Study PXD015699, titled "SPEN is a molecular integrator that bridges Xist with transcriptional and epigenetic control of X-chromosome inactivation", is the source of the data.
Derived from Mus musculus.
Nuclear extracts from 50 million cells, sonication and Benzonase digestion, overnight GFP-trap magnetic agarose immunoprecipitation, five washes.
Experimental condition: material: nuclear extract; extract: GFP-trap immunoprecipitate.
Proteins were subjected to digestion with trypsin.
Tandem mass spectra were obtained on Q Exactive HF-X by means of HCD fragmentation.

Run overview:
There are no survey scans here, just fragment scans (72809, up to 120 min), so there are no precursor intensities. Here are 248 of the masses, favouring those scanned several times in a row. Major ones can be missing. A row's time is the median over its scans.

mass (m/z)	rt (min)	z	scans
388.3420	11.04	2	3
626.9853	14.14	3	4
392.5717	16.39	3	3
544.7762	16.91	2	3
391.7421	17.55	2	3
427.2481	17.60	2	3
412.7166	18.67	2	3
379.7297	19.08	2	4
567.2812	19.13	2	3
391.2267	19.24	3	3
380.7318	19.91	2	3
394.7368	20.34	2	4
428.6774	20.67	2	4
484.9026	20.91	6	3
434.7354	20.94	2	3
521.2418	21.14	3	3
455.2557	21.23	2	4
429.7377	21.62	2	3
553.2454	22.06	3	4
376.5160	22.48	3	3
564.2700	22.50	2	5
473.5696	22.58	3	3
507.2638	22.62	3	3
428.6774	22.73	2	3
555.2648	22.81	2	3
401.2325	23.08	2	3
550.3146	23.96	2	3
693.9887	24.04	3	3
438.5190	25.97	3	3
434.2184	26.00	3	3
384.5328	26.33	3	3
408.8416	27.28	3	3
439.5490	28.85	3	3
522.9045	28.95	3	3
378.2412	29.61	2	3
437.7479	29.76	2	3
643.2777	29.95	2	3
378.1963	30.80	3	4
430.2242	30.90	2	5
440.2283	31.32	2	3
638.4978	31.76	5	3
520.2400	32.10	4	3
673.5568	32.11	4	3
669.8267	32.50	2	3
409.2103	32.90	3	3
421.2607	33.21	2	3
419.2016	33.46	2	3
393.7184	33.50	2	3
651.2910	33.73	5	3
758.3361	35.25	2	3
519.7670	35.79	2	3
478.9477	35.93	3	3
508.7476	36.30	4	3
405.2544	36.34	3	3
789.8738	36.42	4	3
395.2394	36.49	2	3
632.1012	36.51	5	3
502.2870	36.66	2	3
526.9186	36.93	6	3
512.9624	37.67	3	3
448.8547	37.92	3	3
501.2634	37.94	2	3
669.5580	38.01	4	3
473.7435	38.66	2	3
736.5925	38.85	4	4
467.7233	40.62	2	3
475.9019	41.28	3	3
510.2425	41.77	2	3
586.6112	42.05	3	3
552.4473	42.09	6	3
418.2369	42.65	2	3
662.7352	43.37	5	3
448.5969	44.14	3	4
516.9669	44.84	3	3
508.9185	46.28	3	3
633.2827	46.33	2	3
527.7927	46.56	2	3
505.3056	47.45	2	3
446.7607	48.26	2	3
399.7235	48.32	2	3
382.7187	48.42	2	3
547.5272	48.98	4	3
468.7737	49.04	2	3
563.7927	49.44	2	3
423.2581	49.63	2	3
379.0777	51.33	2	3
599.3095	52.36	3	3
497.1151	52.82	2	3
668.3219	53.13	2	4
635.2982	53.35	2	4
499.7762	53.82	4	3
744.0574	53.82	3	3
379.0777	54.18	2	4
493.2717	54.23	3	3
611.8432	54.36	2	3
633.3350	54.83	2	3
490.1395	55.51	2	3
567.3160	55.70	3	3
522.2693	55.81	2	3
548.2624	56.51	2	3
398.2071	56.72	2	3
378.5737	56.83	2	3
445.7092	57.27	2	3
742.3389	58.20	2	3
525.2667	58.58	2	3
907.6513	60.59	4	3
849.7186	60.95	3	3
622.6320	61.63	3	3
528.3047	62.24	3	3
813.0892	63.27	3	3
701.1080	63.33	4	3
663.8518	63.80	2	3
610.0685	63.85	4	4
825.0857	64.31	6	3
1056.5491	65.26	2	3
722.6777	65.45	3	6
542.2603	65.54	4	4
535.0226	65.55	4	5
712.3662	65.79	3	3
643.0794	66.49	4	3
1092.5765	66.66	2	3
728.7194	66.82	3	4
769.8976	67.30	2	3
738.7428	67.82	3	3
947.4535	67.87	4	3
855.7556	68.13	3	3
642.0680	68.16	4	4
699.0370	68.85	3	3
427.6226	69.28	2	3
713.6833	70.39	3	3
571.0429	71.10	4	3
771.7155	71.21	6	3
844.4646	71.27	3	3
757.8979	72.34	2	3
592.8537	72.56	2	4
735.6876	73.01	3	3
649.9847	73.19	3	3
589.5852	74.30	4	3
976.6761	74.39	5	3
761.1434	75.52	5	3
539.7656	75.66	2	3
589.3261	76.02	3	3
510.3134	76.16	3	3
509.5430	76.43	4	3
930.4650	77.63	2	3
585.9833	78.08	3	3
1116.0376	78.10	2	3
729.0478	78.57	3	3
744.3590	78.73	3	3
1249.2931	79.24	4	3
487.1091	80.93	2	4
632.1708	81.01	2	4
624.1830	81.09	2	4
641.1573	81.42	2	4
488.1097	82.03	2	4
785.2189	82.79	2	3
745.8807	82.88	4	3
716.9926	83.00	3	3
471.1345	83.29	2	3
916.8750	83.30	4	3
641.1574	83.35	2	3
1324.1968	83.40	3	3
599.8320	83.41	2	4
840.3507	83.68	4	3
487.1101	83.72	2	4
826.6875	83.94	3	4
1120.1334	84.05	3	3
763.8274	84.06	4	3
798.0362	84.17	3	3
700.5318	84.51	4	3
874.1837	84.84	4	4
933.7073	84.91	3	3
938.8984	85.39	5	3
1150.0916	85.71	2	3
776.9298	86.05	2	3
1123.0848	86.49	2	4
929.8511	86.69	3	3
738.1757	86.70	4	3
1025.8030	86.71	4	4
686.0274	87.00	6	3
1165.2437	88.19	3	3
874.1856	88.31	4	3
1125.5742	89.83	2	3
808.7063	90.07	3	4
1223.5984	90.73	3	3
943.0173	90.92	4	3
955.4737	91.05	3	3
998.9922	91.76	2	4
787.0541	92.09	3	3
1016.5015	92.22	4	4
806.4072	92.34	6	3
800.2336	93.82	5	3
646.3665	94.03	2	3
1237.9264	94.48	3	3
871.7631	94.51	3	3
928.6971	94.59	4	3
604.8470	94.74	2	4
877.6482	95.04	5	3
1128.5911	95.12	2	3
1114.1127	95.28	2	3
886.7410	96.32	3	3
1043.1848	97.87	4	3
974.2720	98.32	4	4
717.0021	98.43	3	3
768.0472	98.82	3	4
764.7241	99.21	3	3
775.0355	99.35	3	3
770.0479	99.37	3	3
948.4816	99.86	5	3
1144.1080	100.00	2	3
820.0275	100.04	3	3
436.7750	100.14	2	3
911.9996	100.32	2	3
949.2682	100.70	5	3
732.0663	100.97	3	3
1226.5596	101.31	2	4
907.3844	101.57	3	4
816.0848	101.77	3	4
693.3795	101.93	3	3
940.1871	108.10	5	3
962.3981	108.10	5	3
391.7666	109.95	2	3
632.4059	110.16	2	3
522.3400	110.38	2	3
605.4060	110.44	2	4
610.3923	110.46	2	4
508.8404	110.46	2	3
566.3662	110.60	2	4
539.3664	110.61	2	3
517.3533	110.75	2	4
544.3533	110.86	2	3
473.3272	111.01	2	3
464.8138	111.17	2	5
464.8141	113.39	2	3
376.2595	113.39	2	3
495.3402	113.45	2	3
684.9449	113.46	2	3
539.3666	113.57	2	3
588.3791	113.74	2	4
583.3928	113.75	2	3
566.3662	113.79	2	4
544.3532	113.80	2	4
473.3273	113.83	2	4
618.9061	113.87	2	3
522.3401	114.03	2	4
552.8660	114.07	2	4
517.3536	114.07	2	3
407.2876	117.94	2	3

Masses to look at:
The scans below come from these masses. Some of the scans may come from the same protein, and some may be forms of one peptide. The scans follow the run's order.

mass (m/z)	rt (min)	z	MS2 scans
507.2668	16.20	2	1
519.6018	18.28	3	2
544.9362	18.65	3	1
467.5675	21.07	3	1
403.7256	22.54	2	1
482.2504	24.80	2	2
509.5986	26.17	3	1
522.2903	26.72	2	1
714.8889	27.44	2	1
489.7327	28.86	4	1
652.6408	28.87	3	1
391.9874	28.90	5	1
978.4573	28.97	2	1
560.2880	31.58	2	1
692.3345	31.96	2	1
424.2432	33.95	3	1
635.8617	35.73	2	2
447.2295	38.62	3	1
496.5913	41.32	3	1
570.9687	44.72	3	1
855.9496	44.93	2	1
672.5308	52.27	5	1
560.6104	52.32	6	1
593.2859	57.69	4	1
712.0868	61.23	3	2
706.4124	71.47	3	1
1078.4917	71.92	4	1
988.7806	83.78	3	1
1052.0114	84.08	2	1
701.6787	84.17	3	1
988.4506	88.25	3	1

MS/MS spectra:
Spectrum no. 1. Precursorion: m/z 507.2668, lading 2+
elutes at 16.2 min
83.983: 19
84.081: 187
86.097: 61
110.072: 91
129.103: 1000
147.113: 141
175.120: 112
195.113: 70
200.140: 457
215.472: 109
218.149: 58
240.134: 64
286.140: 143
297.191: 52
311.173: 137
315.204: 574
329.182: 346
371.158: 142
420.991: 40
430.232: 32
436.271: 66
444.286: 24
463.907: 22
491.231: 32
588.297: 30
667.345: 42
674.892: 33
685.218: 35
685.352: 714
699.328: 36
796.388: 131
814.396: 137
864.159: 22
Annotation:
y1 +K: 147.11
y2 +A: 218.15
y3 +P: 315.20
y4 +D: 430.23
y6 +GT: 588.30
y7 +P: 685.35
y8 +E: 814.40
b2 +AK: 200.14
b3 +E: 329.18
b7: 699.33
b8 +P: 796.39
y1-18: 129.10
y3-18: 297.19
y6-17(2+): 286.14
y7-18: 667.35
b3-18: 311.17
internal-PGTD: 371.16
K-17 immonium: 84.08
Match: AKEPGTDPAK
Conf.: very strong
Protein: Zinc finger protein 609 (Znf609, Q8BZ47)

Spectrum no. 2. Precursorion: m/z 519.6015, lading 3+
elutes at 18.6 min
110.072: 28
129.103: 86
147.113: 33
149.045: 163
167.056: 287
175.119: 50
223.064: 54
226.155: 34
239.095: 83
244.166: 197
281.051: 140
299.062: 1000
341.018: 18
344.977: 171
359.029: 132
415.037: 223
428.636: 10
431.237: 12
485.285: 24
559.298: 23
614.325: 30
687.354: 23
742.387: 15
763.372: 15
Annotation:
y1 +R: 175.12
y3 +QQ: 431.24
y4 +Q: 559.30
y5 +Q: 687.35
b4: 485.29
b5 +E: 614.33
b6 +Q: 742.39
Match: RQSLEQQQQQQR
Conf.: strong
Protein: Zinc finger protein 609 (Znf609, Q8BZ47)

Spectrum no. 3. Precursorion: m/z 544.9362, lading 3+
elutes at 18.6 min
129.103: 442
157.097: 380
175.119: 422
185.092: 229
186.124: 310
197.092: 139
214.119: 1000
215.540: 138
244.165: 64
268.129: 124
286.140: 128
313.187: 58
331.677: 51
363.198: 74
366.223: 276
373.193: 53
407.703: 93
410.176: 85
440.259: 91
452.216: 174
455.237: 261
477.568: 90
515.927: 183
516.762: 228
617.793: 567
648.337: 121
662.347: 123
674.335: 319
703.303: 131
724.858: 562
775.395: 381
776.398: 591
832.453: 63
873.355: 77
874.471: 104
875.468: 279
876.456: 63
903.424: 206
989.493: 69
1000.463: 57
Annotation:
y1 +R: 175.12
y8(2+): 516.76
y10(2+) +SD: 617.79
y11(2+) +I: 674.34
y12(2+) +T: 724.86
y13(3+) +P: 515.93
b2 +SP: 185.09
b3 +T: 286.14
b3-18: 268.13
a2: 157.10
Match: SPTISDKNSQERDR
Conf.: strong
Protein: Zinc finger protein 609 (Znf609, Q8BZ47)

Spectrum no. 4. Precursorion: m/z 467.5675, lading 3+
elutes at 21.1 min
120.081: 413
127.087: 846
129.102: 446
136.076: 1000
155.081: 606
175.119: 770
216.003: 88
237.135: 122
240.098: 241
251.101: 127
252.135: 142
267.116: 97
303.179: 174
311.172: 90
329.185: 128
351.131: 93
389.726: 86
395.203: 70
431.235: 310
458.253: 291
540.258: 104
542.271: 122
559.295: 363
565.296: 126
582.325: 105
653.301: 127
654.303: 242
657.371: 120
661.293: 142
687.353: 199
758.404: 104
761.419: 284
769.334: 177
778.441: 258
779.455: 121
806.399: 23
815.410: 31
Compared with scan 2, the neutral mass is about 156.10 Da lighter. The peaks in common include scan 2's y1, y3, y4 and y5. Shifted by that mass: scan 2's b4 to 329.19 (b3 here).
Annotation:
y1 +R: 175.12
y2 +Q: 303.18
y3 +Q: 431.24
y4 +Q: 559.30
y5 +Q: 687.35
y6 +Q: 815.41
b3 +QSL: 329.19
y4-17: 542.27
b3-18: 311.17
Match: QSLEQQQQQQR
Conf.: very strong
Protein: Zinc finger protein 609 (Znf609, Q8BZ47)

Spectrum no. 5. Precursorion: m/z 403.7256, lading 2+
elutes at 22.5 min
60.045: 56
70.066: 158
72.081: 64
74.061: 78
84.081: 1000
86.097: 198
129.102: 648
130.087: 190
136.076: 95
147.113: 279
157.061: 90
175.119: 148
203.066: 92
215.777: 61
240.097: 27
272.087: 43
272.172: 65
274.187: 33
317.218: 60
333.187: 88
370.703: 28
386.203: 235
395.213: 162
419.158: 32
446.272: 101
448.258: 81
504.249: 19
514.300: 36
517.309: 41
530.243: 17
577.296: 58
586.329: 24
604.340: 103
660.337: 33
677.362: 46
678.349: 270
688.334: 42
Annotation:
y1 +K: 147.11
y3 +GL: 317.22
y4 +M: 448.26
y5 +E: 577.30
y6 +T: 678.35
b6: 660.34
y1-18: 129.10
y1-17: 130.09
precursor-17(2+): 395.21
internal-TEMG: 419.16
T immonium: 74.06
K-17 immonium: 84.08
L/I immonium: 86.10
Match: KTEMGLK
Conf.: very strong
Protein: Zinc finger protein 609 (Znf609, Q8BZ47) (or a close relative)

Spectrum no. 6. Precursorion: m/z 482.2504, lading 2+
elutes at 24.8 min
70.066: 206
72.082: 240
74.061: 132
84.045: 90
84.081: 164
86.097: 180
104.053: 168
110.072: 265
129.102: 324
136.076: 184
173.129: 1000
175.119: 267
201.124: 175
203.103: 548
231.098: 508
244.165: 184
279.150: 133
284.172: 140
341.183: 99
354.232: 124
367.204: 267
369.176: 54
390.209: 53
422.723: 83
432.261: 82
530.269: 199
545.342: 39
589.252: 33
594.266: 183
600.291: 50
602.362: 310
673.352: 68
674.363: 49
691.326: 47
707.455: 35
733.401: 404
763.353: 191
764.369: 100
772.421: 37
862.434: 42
Annotation:
y1 +R: 175.12
y3 +KE: 432.26
y4 +L: 545.34
y5 +G: 602.36
y6 +M: 733.40
y6(2+): 367.20
b2 +TE: 231.10
y7-18(2+): 422.72
a1: 74.06
a2: 203.10
E-18 immonium: 84.05
K-17 immonium: 84.08
L/I immonium: 86.10
M immonium: 104.05
Match: TEMGLKER
Conf.: very strong
Protein: Zinc finger protein 609 (Znf609, Q8BZ47)

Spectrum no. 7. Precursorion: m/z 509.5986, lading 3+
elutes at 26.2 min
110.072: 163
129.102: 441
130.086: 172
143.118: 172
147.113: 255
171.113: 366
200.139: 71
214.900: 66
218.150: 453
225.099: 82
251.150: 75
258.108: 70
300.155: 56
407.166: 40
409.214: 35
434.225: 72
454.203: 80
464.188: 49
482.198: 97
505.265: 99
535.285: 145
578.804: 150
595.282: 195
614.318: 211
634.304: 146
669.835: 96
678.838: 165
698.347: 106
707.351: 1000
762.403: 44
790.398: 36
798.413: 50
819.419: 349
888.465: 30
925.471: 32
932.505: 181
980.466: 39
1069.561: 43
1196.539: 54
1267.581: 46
Annotation:
y1 +K: 147.11
y2 +A: 218.15
y4 +SE: 434.23
y5 +A: 505.27
y6 +E: 634.30
y7 +K: 762.40
y8 +G: 819.42
y9 +L: 932.51
y10 +H: 1069.56
y10(2+): 535.29
y11(2+) +S: 578.80
y12(2+) +A: 614.32
y13(2+) +E: 678.84
y14(2+) +G: 707.35
b2 +LG: 171.11
b3 +E: 300.16
b6 +ASH: 595.28
y1-18: 129.10
y1-17: 130.09
y2-18: 200.14
y13-18(2+): 669.84
y14-18(2+): 698.35
a2: 143.12
internal-SH: 225.10
internal-HL: 251.15
internal-GEA: 258.11
H immonium: 110.07
Match: LGEASHLGKEASEAK
Conf.: very strong
Protein: Zinc finger protein 609 (Znf609, Q8BZ47)

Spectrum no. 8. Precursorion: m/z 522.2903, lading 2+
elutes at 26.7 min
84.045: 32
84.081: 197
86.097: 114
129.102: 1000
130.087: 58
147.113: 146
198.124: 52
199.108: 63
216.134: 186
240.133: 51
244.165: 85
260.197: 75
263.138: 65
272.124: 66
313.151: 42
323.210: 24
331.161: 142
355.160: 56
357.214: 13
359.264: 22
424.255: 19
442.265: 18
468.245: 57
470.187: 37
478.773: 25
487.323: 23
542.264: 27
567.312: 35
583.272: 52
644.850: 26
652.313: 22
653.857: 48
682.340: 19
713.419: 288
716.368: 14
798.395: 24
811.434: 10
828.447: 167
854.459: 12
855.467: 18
Annotation:
y1 +K: 147.11
y3 +LV: 359.26
y4 +Q: 487.32
y4(2+): 244.17
y6 +PE: 713.42
y6(2+): 357.21
y7 +D: 828.45
y8(2+) +K: 478.77
b2 +SK: 216.13
b3 +D: 331.16
b7: 798.40
y1-18: 129.10
y1-17: 130.09
b2-18: 198.12
b2-17: 199.11
b3-18: 313.15
internal-PEQ: 355.16
internal-PEQL: 468.25
internal-DPEQ: 470.19
internal-PEQLV: 567.31
E-18 immonium: 84.05
K-17 immonium: 84.08
L/I immonium: 86.10
Match: SKDPEQLVK
Conf.: very strong
Protein: Zinc finger protein 609 (Znf609, Q8BZ47)

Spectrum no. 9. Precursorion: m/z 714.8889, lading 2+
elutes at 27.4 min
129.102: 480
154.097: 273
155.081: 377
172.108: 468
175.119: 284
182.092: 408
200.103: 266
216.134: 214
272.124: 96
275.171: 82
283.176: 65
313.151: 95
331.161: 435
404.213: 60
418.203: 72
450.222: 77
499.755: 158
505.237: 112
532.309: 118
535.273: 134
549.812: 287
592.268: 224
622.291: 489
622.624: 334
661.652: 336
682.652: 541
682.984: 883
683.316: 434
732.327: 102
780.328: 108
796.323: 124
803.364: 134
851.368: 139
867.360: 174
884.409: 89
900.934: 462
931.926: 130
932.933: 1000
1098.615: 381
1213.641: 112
Against scan 8, the neutral mass is about 385.20 Da heavier. Recurring here: scan 8's b2 and b3. Shifted by that mass, divided by the ion's charge: scan 8's y1 to 532.31 (y5 here), y6 to 1098.62 (y10 here), y6(2+) to 549.81 (y10(2+) here), y7 to 1213.64 (y11 here).
Annotation:
y3 +GAK: 275.17
y4 +E: 404.21
y5 +K: 532.31
y10: 1098.62
y10(2+): 549.81
y11 +D: 1213.64
b2 +SK: 216.13
b3 +D: 331.16
y1-18: 129.10
b3-18: 313.15
Match: SKDPEQLVKEGAK
Conf.: strong
Protein: Zinc finger protein 609 (Znf609, Q8BZ47)

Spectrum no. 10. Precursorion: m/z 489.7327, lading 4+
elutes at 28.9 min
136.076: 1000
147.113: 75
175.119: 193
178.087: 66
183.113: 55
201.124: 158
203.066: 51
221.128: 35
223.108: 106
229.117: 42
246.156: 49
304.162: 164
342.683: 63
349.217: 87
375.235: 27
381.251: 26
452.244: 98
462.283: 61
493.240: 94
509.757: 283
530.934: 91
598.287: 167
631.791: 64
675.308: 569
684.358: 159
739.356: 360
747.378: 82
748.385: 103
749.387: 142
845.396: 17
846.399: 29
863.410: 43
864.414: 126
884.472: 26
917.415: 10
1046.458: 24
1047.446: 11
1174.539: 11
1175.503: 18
Annotation:
y1 +R: 175.12
y2 +E: 304.16
y5 +WKE: 747.38
y6(2+) +R: 452.24
y7(2+) +D: 509.76
y9(2+) +ED: 631.79
y10(2+) +S: 675.31
y11(2+) +K: 739.36
y11(3+): 493.24
y12(3+) +I: 530.93
y14(3+) +SD: 598.29
a2: 223.11
internal-DI-28: 201.12
internal-SD: 203.07
internal-DI: 229.12
Y immonium: 136.08
Match: YSDIKSEDDRWKEER
Conf.: very strong
Protein: Zinc finger protein 609 (Znf609, Q8BZ47)

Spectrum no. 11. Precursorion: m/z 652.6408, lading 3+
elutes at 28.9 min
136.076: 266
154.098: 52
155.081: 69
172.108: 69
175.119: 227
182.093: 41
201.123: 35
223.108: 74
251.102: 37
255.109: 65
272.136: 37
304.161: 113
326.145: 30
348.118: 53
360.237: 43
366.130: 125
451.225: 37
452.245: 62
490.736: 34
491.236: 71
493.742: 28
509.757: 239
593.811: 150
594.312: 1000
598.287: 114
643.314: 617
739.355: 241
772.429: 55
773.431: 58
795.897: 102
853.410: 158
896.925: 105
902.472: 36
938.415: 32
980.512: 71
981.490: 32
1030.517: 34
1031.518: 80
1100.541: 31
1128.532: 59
Same neutral mass as scan 10, in a different charge state and at about the same time. Recurring here: scan 10's y1, y2, y6(2+), y7(2+), y11(2+) and y14(3+).
Annotation:
y1 +R: 175.12
y2 +E: 304.16
y6(2+): 452.25
y7(2+) +D: 509.76
y11(2+): 739.36
y12(2+) +I: 795.90
y13(2+) +D: 853.41
y14(2+) +S: 896.93
y14(3+): 598.29
b2 +YS: 251.10
b3 +D: 366.13
b8: 938.42
b3-18: 348.12
a2: 223.11
Y immonium: 136.08
Match: YSDIKSEDDRWKEER
Conf.: very strong
Protein: Zinc finger protein 609 (Znf609, Q8BZ47)

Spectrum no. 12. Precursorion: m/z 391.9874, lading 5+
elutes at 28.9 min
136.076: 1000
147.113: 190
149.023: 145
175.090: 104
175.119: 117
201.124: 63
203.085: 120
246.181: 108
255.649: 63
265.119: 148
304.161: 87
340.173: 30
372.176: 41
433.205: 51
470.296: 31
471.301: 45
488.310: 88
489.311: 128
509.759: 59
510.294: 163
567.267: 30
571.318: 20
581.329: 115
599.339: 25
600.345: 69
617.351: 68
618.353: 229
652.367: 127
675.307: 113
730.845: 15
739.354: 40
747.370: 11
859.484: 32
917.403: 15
The same neutral mass as scan 11, at another charge and at about the same time. Recurring here: scan 11's y1, y2, y7(2+) and y11(2+).
Annotation:
y1 +R: 175.12
y2 +E: 304.16
y3 +E: 433.21
y5 +WK: 747.37
y7(2+) +DR: 509.76
y7(3+): 340.17
y8(2+) +D: 567.27
y10(2+) +SE: 675.31
y11(2+) +K: 739.35
y11-17(2+): 730.85
Y immonium: 136.08
Match: YSDIKSEDDRWKEER
Conf.: very strong
Protein: Zinc finger protein 609 (Znf609, Q8BZ47)

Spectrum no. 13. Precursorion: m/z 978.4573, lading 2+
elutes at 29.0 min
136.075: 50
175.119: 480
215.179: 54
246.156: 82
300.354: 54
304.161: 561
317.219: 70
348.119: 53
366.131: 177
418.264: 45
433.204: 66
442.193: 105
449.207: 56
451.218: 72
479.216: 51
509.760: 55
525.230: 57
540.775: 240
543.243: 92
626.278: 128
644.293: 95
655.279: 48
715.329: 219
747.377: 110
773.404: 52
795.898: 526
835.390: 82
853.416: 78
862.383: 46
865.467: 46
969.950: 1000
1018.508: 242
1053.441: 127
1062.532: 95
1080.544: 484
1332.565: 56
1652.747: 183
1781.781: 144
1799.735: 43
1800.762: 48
Same neutral mass as scan 11, in a different charge state and at about the same time. The peaks in common include that scan's b3, y1, y2, y7(2+), y12(2+) and y13(2+).
Annotation:
y1 +R: 175.12
y2 +E: 304.16
y3 +E: 433.20
y5 +WK: 747.38
y7 +DR: 1018.51
y7(2+): 509.76
y12(2+): 795.90
y13(2+) +D: 853.42
b3 +YSD: 366.13
b4 +I: 479.22
b9: 1053.44
b13: 1652.75
b14 +E: 1781.78
y10-17: 1332.57
b3-18: 348.12
a4: 451.22
precursor-17(2+): 969.95
Y immonium: 136.08
Match: YSDIKSEDDRWKEER
Conf.: very strong
Protein: Zinc finger protein 609 (Znf609, Q8BZ47)

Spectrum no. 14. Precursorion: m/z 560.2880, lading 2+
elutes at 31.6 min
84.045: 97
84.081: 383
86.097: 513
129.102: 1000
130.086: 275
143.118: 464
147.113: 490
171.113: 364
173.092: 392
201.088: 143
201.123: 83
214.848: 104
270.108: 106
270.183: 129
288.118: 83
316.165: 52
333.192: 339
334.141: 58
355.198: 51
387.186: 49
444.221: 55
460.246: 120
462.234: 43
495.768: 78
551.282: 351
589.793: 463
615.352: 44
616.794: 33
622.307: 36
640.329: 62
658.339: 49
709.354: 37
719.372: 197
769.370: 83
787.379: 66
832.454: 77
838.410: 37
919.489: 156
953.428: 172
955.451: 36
Annotation:
y1 +K: 147.11
y2 +W: 333.19
y3 +E: 462.23
y5 +KE: 719.37
y6 +L: 832.45
y7 +S: 919.49
y7(2+): 460.25
y8(2+) +A: 495.77
b2 +EA: 201.09
b3 +S: 288.12
b6 +LKE: 658.34
b7 +E: 787.38
y1-18: 129.10
y1-17: 130.09
y2-17: 316.17
y3-18: 444.22
b3-18: 270.11
b6-18: 640.33
b7-18: 769.37
b8-18: 955.45
a2: 173.09
precursor-18(2+): 551.28
internal-SL: 201.12
internal-KEE: 387.19
E-18 immonium: 84.05
K-17 immonium: 84.08
L/I immonium: 86.10
Match: EASLKEEWK
Conf.: very strong
Protein: Zinc finger protein 609 (Znf609, Q8BZ47)

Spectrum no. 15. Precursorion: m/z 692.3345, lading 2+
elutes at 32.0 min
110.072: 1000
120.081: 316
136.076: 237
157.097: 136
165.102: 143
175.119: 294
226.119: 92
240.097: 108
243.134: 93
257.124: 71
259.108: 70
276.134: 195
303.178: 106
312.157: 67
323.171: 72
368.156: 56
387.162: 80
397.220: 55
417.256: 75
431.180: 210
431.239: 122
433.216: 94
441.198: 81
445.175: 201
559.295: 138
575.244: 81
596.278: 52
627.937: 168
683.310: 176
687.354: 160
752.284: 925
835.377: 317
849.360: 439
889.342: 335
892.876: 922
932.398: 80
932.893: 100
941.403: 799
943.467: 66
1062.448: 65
Against scan 4, this peptide measures about 17.03 Da lighter. The peaks in common include that scan's y1, y2, y3, y4 and y5. Shifted by that mass: that scan's b3 to 312.16.
Annotation:
y1 +R: 175.12
y2 +Q: 303.18
y3 +Q: 431.24
y4 +Q: 559.30
y5 +Q: 687.35
y7 +QQ: 943.47
b3 +[Gln->pyro-Glu]-QSL: 312.16
b4 +E: 441.20
Match: [Gln->pyro-Glu]-QSLEQQQQQQR
Conf.: strong
Protein: Zinc finger protein 609 (Znf609, Q8BZ47)

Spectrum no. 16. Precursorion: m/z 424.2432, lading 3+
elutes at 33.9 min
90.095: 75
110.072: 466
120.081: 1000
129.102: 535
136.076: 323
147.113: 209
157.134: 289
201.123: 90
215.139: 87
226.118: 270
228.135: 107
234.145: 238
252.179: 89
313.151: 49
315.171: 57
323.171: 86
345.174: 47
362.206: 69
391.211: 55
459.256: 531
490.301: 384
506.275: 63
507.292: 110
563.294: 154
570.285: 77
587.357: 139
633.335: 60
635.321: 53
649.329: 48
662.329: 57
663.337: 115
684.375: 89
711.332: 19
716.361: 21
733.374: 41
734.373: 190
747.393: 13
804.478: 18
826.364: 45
Annotation:
y1 +K: 147.11
y2 +S: 234.15
y3 +Q: 362.21
y4 +P: 459.26
y6 +PQ: 684.38
y7(2+) +P: 391.21
b4: 490.30
b5 +P: 587.36
y1-18: 129.10
y3-17: 345.17
y5-17: 570.29
y10-17(2+): 563.29
internal-TL: 215.14
internal-PQ: 226.12
internal-PQS: 313.15
internal-PPQ: 323.17
F immonium: 120.08
Match: KTLFPPQPQSK
Conf.: very strong
Protein: Zinc finger protein 609 (Znf609, Q8BZ47)

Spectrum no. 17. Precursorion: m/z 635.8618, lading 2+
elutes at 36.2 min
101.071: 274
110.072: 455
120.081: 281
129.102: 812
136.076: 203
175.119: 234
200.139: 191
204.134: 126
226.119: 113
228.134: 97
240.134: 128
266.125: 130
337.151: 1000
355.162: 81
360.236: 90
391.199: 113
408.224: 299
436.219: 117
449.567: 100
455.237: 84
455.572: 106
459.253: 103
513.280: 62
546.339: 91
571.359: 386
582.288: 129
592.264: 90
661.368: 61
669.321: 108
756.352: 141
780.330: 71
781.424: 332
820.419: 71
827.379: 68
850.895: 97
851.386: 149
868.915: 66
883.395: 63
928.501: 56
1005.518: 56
Annotation:
y4: 459.25
y7 +PPQ: 781.42
y8 +F: 928.50
y1-18: 129.10
Q immonium: 101.07
F immonium: 120.08
Match: KTLFPPQPQSK
Conf.: strong
Protein: Zinc finger protein 609 (Znf609, Q8BZ47)
Another precursor seems to contribute: KEEAKLPQQSHSAFGAASSSSGFGK (4+), giving y2 204.13, y4 408.22, y6 582.29, y7 669.32, y8 756.35

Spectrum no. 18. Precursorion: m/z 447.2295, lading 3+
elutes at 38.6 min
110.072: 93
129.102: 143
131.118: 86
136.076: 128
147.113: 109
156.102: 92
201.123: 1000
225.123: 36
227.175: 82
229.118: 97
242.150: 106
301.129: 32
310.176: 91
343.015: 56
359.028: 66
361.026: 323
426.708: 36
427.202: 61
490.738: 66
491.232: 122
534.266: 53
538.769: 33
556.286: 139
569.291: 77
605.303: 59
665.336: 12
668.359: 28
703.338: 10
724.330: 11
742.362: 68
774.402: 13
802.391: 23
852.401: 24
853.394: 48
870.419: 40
Annotation:
y1 +K: 147.11
y2 +Y: 310.18
y4 +SH: 534.27
y5 +A: 605.30
y6 +H: 742.36
y7 +Q: 870.42
y9(2+) +LQ: 556.29
b2 +DI: 229.12
y1-18: 129.10
y7-17: 853.39
y7-18(2+): 426.71
y7-17(2+): 427.20
y8-18(2+): 490.74
y8-17(2+): 491.23
a2: 201.12
internal-IL: 227.18
internal-LQ: 242.15
internal-HY: 301.13
H immonium: 110.07
Y immonium: 136.08
Match: DILQQHASHYK
Conf.: very strong
Protein: Zinc finger protein 609 (Znf609, Q8BZ47)

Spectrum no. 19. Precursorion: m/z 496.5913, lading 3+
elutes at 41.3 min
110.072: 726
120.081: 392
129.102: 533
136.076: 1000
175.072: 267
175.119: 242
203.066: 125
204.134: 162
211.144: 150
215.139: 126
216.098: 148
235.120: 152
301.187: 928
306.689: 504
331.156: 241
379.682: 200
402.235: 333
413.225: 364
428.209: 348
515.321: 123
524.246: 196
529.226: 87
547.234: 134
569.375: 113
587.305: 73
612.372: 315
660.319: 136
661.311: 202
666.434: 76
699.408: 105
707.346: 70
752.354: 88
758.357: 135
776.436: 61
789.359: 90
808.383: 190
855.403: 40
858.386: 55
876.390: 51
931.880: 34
Annotation:
y2 +GK: 204.13
y3 +P: 301.19
y4 +T: 402.24
y5 +L: 515.32
y6 +P: 612.37
y6(2+): 306.69
y7 +S: 699.41
b2 +DS: 203.07
b5 +SKE: 547.23
b6 +L: 660.32
b7 +E: 789.36
b8 +S: 876.39
y1-18: 129.10
b5-18: 529.23
b8-18: 858.39
a2: 175.07
Match: DSSKELESPLTPGK
Conf.: very strong
Protein: Zinc finger protein 609 (Znf609, Q8BZ47)

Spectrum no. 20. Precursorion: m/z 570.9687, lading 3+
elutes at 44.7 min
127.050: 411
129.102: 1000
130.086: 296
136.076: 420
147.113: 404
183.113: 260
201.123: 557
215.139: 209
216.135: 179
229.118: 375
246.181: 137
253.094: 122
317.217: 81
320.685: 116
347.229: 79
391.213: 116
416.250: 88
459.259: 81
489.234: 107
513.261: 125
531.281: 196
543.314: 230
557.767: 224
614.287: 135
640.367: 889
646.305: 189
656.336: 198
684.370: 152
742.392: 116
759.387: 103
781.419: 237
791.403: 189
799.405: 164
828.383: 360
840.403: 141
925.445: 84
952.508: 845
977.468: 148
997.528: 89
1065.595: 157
Annotation:
y1 +K: 147.11
y3 +GL: 317.22
y5 +PE: 543.31
y6 +P: 640.37
y6(2+): 320.69
y9 +PSQ: 952.51
y10 +L: 1065.60
y15(2+): 799.41
b2 +LD: 229.12
b6: 646.31
b7 +L: 759.39
y1-18: 129.10
y1-17: 130.09
a2: 201.12
internal-SK: 216.14
internal-SSKL: 416.25
Match: LDDSSKLPSQPPEGLK
Conf.: very strong
Protein: Zinc finger protein 609 (Znf609, Q8BZ47)

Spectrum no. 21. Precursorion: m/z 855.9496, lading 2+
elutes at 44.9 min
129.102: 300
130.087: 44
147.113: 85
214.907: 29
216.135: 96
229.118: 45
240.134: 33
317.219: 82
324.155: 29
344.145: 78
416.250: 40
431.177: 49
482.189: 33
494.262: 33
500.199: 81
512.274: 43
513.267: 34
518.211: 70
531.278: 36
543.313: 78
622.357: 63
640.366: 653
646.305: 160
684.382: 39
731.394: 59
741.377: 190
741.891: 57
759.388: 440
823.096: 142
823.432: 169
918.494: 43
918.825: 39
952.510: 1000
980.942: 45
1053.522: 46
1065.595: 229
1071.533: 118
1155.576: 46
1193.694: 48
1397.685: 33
The same neutral mass as scan 20, at another charge and at about the same time. Recurring here: that scan's b6, b7, y1, y3, y5, y6, y9 and y10.
Annotation:
y1 +K: 147.11
y3 +GL: 317.22
y5 +PE: 543.31
y6 +P: 640.37
y9 +PSQ: 952.51
y10 +L: 1065.60
y11 +K: 1193.69
y13(2+) +SS: 684.38
y14(2+) +D: 741.89
b2 +LD: 229.12
b3 +D: 344.15
b4 +S: 431.18
b5 +S: 518.21
b6 +K: 646.31
b7 +L: 759.39
b10 +PSQ: 1071.53
y1-18: 129.10
y1-17: 130.09
y6-18: 622.36
b5-18: 500.20
b7-18: 741.38
b10-18: 1053.52
a7: 731.39
internal-SK: 216.14
internal-PPE: 324.16
internal-SSKL: 416.25
internal-PPEGL: 494.26
Match: LDDSSKLPSQPPEGLK
Conf.: very strong
Protein: Zinc finger protein 609 (Znf609, Q8BZ47)

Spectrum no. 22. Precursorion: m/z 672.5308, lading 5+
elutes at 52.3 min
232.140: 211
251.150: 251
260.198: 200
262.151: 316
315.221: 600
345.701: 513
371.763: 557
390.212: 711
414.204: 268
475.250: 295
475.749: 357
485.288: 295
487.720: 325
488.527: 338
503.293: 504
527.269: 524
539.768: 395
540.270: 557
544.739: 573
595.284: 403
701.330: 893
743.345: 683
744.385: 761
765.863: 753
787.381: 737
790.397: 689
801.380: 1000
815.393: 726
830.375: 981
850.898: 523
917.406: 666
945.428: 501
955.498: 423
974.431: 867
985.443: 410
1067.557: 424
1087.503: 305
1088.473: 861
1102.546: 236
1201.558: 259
Annotation:
y2 +SR: 262.15
y3 +Q: 390.21
y4 +H: 527.27
y6 +ES: 743.35
y7 +S: 830.38
y8 +S: 917.41
y9 +G: 974.43
y9(2+): 487.72
y10 +N: 1088.47
y10(2+): 544.74
y11 +L: 1201.56
y14(2+) +ESL: 765.86
y15(2+) +V: 815.39
b16(2+): 801.38
y18-18(2+): 955.50
Match: AEEGKSPFRDAAGDGIKVESLLNGSSESHQSR
Conf.: strong
Protein: Zinc finger protein 609 (Znf609, Q8BZ47)

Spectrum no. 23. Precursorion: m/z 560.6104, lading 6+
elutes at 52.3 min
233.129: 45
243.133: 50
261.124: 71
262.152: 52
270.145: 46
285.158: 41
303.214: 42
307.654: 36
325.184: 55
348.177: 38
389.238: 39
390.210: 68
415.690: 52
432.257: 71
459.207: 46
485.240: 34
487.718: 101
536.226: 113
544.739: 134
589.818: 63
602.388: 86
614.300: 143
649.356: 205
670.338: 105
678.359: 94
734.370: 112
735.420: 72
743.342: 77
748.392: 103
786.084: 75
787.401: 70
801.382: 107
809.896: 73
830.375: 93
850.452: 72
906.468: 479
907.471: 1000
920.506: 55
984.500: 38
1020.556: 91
Same neutral mass as scan 22, in a different charge state and at about the same time. The peaks in common include scan 22's b16(2+), y2, y3, y6, y7, y9(2+) and y10(2+).
Annotation:
y2 +SR: 262.15
y3 +Q: 390.21
y5 +SH: 614.30
y5(2+): 307.65
y6 +E: 743.34
y7 +S: 830.38
y7(2+): 415.69
y8(2+) +S: 459.21
y9(2+) +G: 487.72
y10(2+) +N: 544.74
b16(2+): 801.38
y10-17(2+): 536.23
internal-LNG: 285.16
Match: AEEGKSPFRDAAGDGIKVESLLNGSSESHQSR
Conf.: strong
Protein: Zinc finger protein 609 (Znf609, Q8BZ47)

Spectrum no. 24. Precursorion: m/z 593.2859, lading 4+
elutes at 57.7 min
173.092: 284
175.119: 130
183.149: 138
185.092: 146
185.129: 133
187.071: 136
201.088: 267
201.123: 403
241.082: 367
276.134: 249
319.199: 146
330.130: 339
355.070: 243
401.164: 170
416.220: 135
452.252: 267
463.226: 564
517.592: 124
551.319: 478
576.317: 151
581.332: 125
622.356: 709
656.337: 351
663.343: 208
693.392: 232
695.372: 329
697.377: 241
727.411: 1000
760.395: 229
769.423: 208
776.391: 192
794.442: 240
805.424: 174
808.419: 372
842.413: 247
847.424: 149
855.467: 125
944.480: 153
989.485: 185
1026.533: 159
Annotation:
y1 +R: 175.12
y5: 463.23
y7 +SI: 663.34
y8 +P: 760.40
y9 +S: 847.42
y10 +P: 944.48
b2 +AE: 201.09
a2: 173.09
Match: AEADKIYSFTDNAPSPSIGGSSR
Conf.: strong
Protein: Zinc finger protein 609 (Znf609, Q8BZ47)

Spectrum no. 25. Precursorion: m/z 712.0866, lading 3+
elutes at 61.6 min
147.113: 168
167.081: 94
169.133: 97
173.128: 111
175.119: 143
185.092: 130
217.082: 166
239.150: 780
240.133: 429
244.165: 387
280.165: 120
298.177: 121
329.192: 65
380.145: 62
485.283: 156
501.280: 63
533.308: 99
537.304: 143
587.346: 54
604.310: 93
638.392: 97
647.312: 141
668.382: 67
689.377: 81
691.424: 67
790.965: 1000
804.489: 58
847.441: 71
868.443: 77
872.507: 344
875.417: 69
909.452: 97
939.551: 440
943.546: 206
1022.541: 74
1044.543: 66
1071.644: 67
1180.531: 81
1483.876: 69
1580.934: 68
Annotation:
y1 +K: 147.11
y8: 872.51
y9 +A: 943.55
y10 +K: 1071.64
y14: 1483.88
y15 +P: 1580.93
y15(2+): 790.97
y18(2+) +PSI: 939.55
b2-18: 239.15
b2-17: 240.13
b5-17: 537.30
internal-PS-18: 167.08
internal-PS: 185.09
internal-TD: 217.08
internal-PSI-18: 280.17
internal-PSI: 298.18
Match: QKPSIPPTLTKAPSLTDLVK
Conf.: strong
Protein: Zinc finger protein 609 (Znf609, Q8BZ47)

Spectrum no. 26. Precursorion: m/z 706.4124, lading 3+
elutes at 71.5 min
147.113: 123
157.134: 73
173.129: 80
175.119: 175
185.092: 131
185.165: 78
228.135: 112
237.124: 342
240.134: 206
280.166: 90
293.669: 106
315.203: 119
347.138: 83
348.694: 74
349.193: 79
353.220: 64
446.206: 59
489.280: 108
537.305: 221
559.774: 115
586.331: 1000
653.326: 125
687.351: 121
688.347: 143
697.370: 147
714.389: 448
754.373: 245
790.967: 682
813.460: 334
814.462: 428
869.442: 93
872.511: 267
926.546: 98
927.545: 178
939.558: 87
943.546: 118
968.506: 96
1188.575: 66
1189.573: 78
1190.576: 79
Against scan 25, this peptide measures about 17.02 Da lighter. The peaks in common include that scan's y1, y8, y9, y15(2+) and y18(2+).
Annotation:
y1 +K: 147.11
y8: 872.51
y9 +A: 943.55
y15(2+): 790.97
y18(2+) +PSI: 939.56
b2 +[Gln->pyro-Glu]-QK: 240.13
b5 +PSI: 537.31
b7-17: 714.39
b16-18(2+): 813.46
internal-PS: 185.09
Match: [Gln->pyro-Glu]-QKPSIPPTLTKAPSLTDLVK
Conf.: strong
Protein: Zinc finger protein 609 (Znf609, Q8BZ47)

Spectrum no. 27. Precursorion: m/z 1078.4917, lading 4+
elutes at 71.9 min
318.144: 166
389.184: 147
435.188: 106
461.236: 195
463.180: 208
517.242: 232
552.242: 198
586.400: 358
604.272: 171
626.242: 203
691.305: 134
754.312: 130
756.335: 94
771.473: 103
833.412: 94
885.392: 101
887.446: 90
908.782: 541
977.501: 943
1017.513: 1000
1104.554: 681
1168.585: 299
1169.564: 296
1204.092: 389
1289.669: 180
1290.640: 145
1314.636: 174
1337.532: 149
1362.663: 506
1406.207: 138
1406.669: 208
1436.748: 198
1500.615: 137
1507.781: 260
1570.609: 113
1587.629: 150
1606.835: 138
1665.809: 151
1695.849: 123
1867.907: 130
Annotation:
y5: 586.40
y7 +GQ: 771.47
y10 +GM[Oxidation]E: 1104.55
y16: 1665.81
y16(2+): 833.41
y20(2+): 1017.51
y23(2+) +QSS: 1168.59
y24(2+) +A: 1204.09
y27(2+) +PGY: 1362.66
y27(3+): 908.78
b4: 463.18
b5 +Y: 626.24
b6 +Q: 754.31
b11: 1337.53
b12 +Y: 1500.62
b13 +S: 1587.63
b13-17: 1570.61
a4: 435.19
internal-PGY: 318.14
internal-PGYA: 389.18
internal-PGYAQ: 517.24
internal-PYYQ: 552.24
internal-PGYAQS: 604.27
internal-PYYQGF: 756.34
Match: DSPYYQGFESYYSPGYAQSSPGTLTSSSQAGM[Oxidation]EGQPLKTK
Conf.: strong
Protein: Zinc finger protein 609 (Znf609, Q8BZ47)

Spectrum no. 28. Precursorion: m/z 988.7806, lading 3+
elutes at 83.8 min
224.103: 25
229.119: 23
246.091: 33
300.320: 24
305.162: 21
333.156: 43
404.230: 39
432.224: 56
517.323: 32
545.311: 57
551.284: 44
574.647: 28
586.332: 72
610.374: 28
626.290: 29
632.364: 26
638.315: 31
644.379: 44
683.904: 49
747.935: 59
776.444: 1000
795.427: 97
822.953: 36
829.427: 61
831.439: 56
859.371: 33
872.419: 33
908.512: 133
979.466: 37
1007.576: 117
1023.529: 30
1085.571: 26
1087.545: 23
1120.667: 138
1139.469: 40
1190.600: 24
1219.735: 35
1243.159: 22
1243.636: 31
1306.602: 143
Annotation:
y5: 551.28
y6 +S: 638.32
y8 +SF: 872.42
y12: 1306.60
b10: 1139.47
Match: GMPAVM[Oxidation]MQNYPGSYLPSSYSFSPYGSK selected as M+2
Conf.: very weak
Runners-up: GMPAVMM[Oxidation]QNYPGSYLPSSYSFSPYGSK selected as M+2 [very weak]; GM[Oxidation]PAVMMQNYPGSYLPSSYSFSPYGSK selected as M+2 [very weak]
The site of the modification is ambiguous.
Protein: Zinc finger protein 609 (Znf609, Q8BZ47), if the peptide is right

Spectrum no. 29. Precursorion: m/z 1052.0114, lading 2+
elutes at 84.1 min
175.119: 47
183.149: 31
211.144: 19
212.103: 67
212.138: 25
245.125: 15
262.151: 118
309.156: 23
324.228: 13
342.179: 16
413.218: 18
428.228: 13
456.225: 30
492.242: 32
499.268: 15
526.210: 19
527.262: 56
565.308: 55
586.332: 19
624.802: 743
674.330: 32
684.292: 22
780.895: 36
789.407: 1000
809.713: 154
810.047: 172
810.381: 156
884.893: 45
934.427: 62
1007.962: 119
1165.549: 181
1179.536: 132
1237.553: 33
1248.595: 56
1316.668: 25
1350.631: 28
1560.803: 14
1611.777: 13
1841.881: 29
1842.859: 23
Annotation:
y1 +R: 175.12
y2 +S: 262.15
y4 +TE: 492.24
y12(2+): 789.41
b5: 526.21
b13: 1611.78
b15 +TE: 1841.88
y2-17: 245.13
y9-17: 1237.55
y12-17(2+): 780.90
internal-PIL: 324.23
Match: [Gln->pyro-Glu]-QAEVDPILWYRQETESR
Conf.: strong
Protein: Zinc finger protein 609 (Znf609, Q8BZ47)

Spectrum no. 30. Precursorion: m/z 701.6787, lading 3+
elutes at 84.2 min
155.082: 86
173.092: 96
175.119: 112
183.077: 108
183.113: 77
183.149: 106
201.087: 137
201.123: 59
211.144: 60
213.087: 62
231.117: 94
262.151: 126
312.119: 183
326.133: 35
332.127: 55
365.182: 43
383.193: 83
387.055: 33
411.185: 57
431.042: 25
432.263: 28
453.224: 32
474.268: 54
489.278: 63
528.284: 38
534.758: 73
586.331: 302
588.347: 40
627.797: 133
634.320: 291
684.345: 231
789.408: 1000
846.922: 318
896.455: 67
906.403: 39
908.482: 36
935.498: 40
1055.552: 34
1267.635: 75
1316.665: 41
The same neutral mass as scan 29, at another charge and at about the same time. Recurring here: that scan's y1, y2 and y12(2+).
Annotation:
y1 +R: 175.12
y2 +S: 262.15
y7(2+): 453.22
y8(2+) +Y: 534.76
y9(2+) +W: 627.80
y10(2+) +L: 684.35
y12(2+) +PI: 789.41
y13(2+) +D: 846.92
y14(2+) +V: 896.46
b2 +[Gln->pyro-Glu]-QA: 183.08
b3 +E: 312.12
b4 +V: 411.19
a2: 155.08
a4: 383.19
internal-AE-28: 173.09
internal-PI-28: 183.15
internal-AE: 201.09
internal-PI: 211.14
internal-DP: 213.09
Match: [Gln->pyro-Glu]-QAEVDPILWYRQETESR
Conf.: very strong
Protein: Zinc finger protein 609 (Znf609, Q8BZ47)

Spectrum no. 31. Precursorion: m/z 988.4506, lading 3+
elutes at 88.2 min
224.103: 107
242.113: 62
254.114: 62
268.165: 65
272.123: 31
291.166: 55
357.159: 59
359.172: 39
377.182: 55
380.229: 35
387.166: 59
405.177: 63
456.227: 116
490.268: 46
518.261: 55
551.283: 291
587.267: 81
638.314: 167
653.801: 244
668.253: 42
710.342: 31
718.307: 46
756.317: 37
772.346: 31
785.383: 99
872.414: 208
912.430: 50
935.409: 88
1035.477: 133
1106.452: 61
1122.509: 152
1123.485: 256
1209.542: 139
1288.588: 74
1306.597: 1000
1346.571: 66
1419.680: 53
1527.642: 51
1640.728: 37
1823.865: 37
Annotation:
y3 +GSK: 291.17
y5 +PY: 551.28
y6 +S: 638.31
y7 +F: 785.38
y8 +S: 872.41
y9 +Y: 1035.48
y10 +S: 1122.51
y11 +S: 1209.54
y12 +P: 1306.60
y12(2+): 653.80
y13 +L: 1419.68
y13(2+): 710.34
b4: 357.16
b5 +V: 456.23
b6 +M: 587.27
b7 +M: 718.31
y12-18: 1288.59
b10-17: 1106.45
internal-PSS-18: 254.11
internal-PAV: 268.17
internal-PSS: 272.12
internal-SPYG: 405.18
Match: GMPAVMMQNYP[Oxidation]GSYLPSSYSFSPYGSK selected as M+1
Conf.: strong
Protein: Zinc finger protein 609 (Znf609, Q8BZ47)

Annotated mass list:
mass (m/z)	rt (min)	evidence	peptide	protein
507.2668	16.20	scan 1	AKEPGTDPAK	Znf609
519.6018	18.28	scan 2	RQSLEQQQQQQR	Znf609
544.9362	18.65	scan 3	SPTISDKNSQERDR	Znf609
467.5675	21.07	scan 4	QSLEQQQQQQR	Znf609
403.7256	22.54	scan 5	KTEMGLK	Znf609 (or a close relative)
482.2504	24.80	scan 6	TEMGLKER	Znf609
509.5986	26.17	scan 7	LGEASHLGKEASEAK	Znf609
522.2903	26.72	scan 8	SKDPEQLVK	Znf609
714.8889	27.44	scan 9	SKDPEQLVKEGAK	Znf609
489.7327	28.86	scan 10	YSDIKSEDDRWKEER	Znf609
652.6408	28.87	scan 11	YSDIKSEDDRWKEER	Znf609
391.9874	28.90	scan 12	YSDIKSEDDRWKEER	Znf609
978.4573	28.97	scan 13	YSDIKSEDDRWKEER	Znf609
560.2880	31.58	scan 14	EASLKEEWK	Znf609
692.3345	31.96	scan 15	[Gln->pyro-Glu]-QSLEQQQQQQR	Znf609
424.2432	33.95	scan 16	KTLFPPQPQSK	Znf609
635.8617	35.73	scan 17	KTLFPPQPQSK	Znf609
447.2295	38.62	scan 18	DILQQHASHYK	Znf609
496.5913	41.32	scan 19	DSSKELESPLTPGK	Znf609
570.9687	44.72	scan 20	LDDSSKLPSQPPEGLK	Znf609
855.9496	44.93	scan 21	LDDSSKLPSQPPEGLK	Znf609
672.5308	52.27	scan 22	AEEGKSPFRDAAGDGIKVESLLNGSSESHQSR	Znf609
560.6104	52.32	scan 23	AEEGKSPFRDAAGDGIKVESLLNGSSESHQSR	Znf609
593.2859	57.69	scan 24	AEADKIYSFTDNAPSPSIGGSSR	Znf609
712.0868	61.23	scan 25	QKPSIPPTLTKAPSLTDLVK	Znf609
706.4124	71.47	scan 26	[Gln->pyro-Glu]-QKPSIPPTLTKAPSLTDLVK	Znf609
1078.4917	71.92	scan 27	DSPYYQGFESYYSPGYAQSSPGTLTSSSQAGM[Oxidation]EGQPLKTK	Znf609
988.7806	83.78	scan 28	GMPAVM[Oxidation]MQNYPGSYLPSSYSFSPYGSK selected as M+2 (only a guess)	Znf609, if the peptide is right
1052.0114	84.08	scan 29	[Gln->pyro-Glu]-QAEVDPILWYRQETESR	Znf609
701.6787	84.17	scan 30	[Gln->pyro-Glu]-QAEVDPILWYRQETESR	Znf609
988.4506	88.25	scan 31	GMPAVMMQNYP[Oxidation]GSYLPSSYSFSPYGSK selected as M+1	Znf609

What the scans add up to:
- Scans 1, 2, 3, 4, 5, 6, 7, 8, 9, 10, 11, 12, 13, 14, 15, 16, 17, 18, 19, 20, 21, 22, 23, 24, 25, 26, 27, 29, 30 and 31: 21 peptides of Zinc finger protein 609 (Znf609, Q8BZ47). These scans cover residues 735-748, 752-783, 789-811, 863-926, 1010-1021, 1026-1063, 1069-1078, 1085-1100, 1103-1117, 1125-1141, 1151-1165, 1248-1274, 1302-1312 and 1315-1328 of its 1413 residues. 1 of the peptides could also come from a close relative. Scan 28 may belong here too.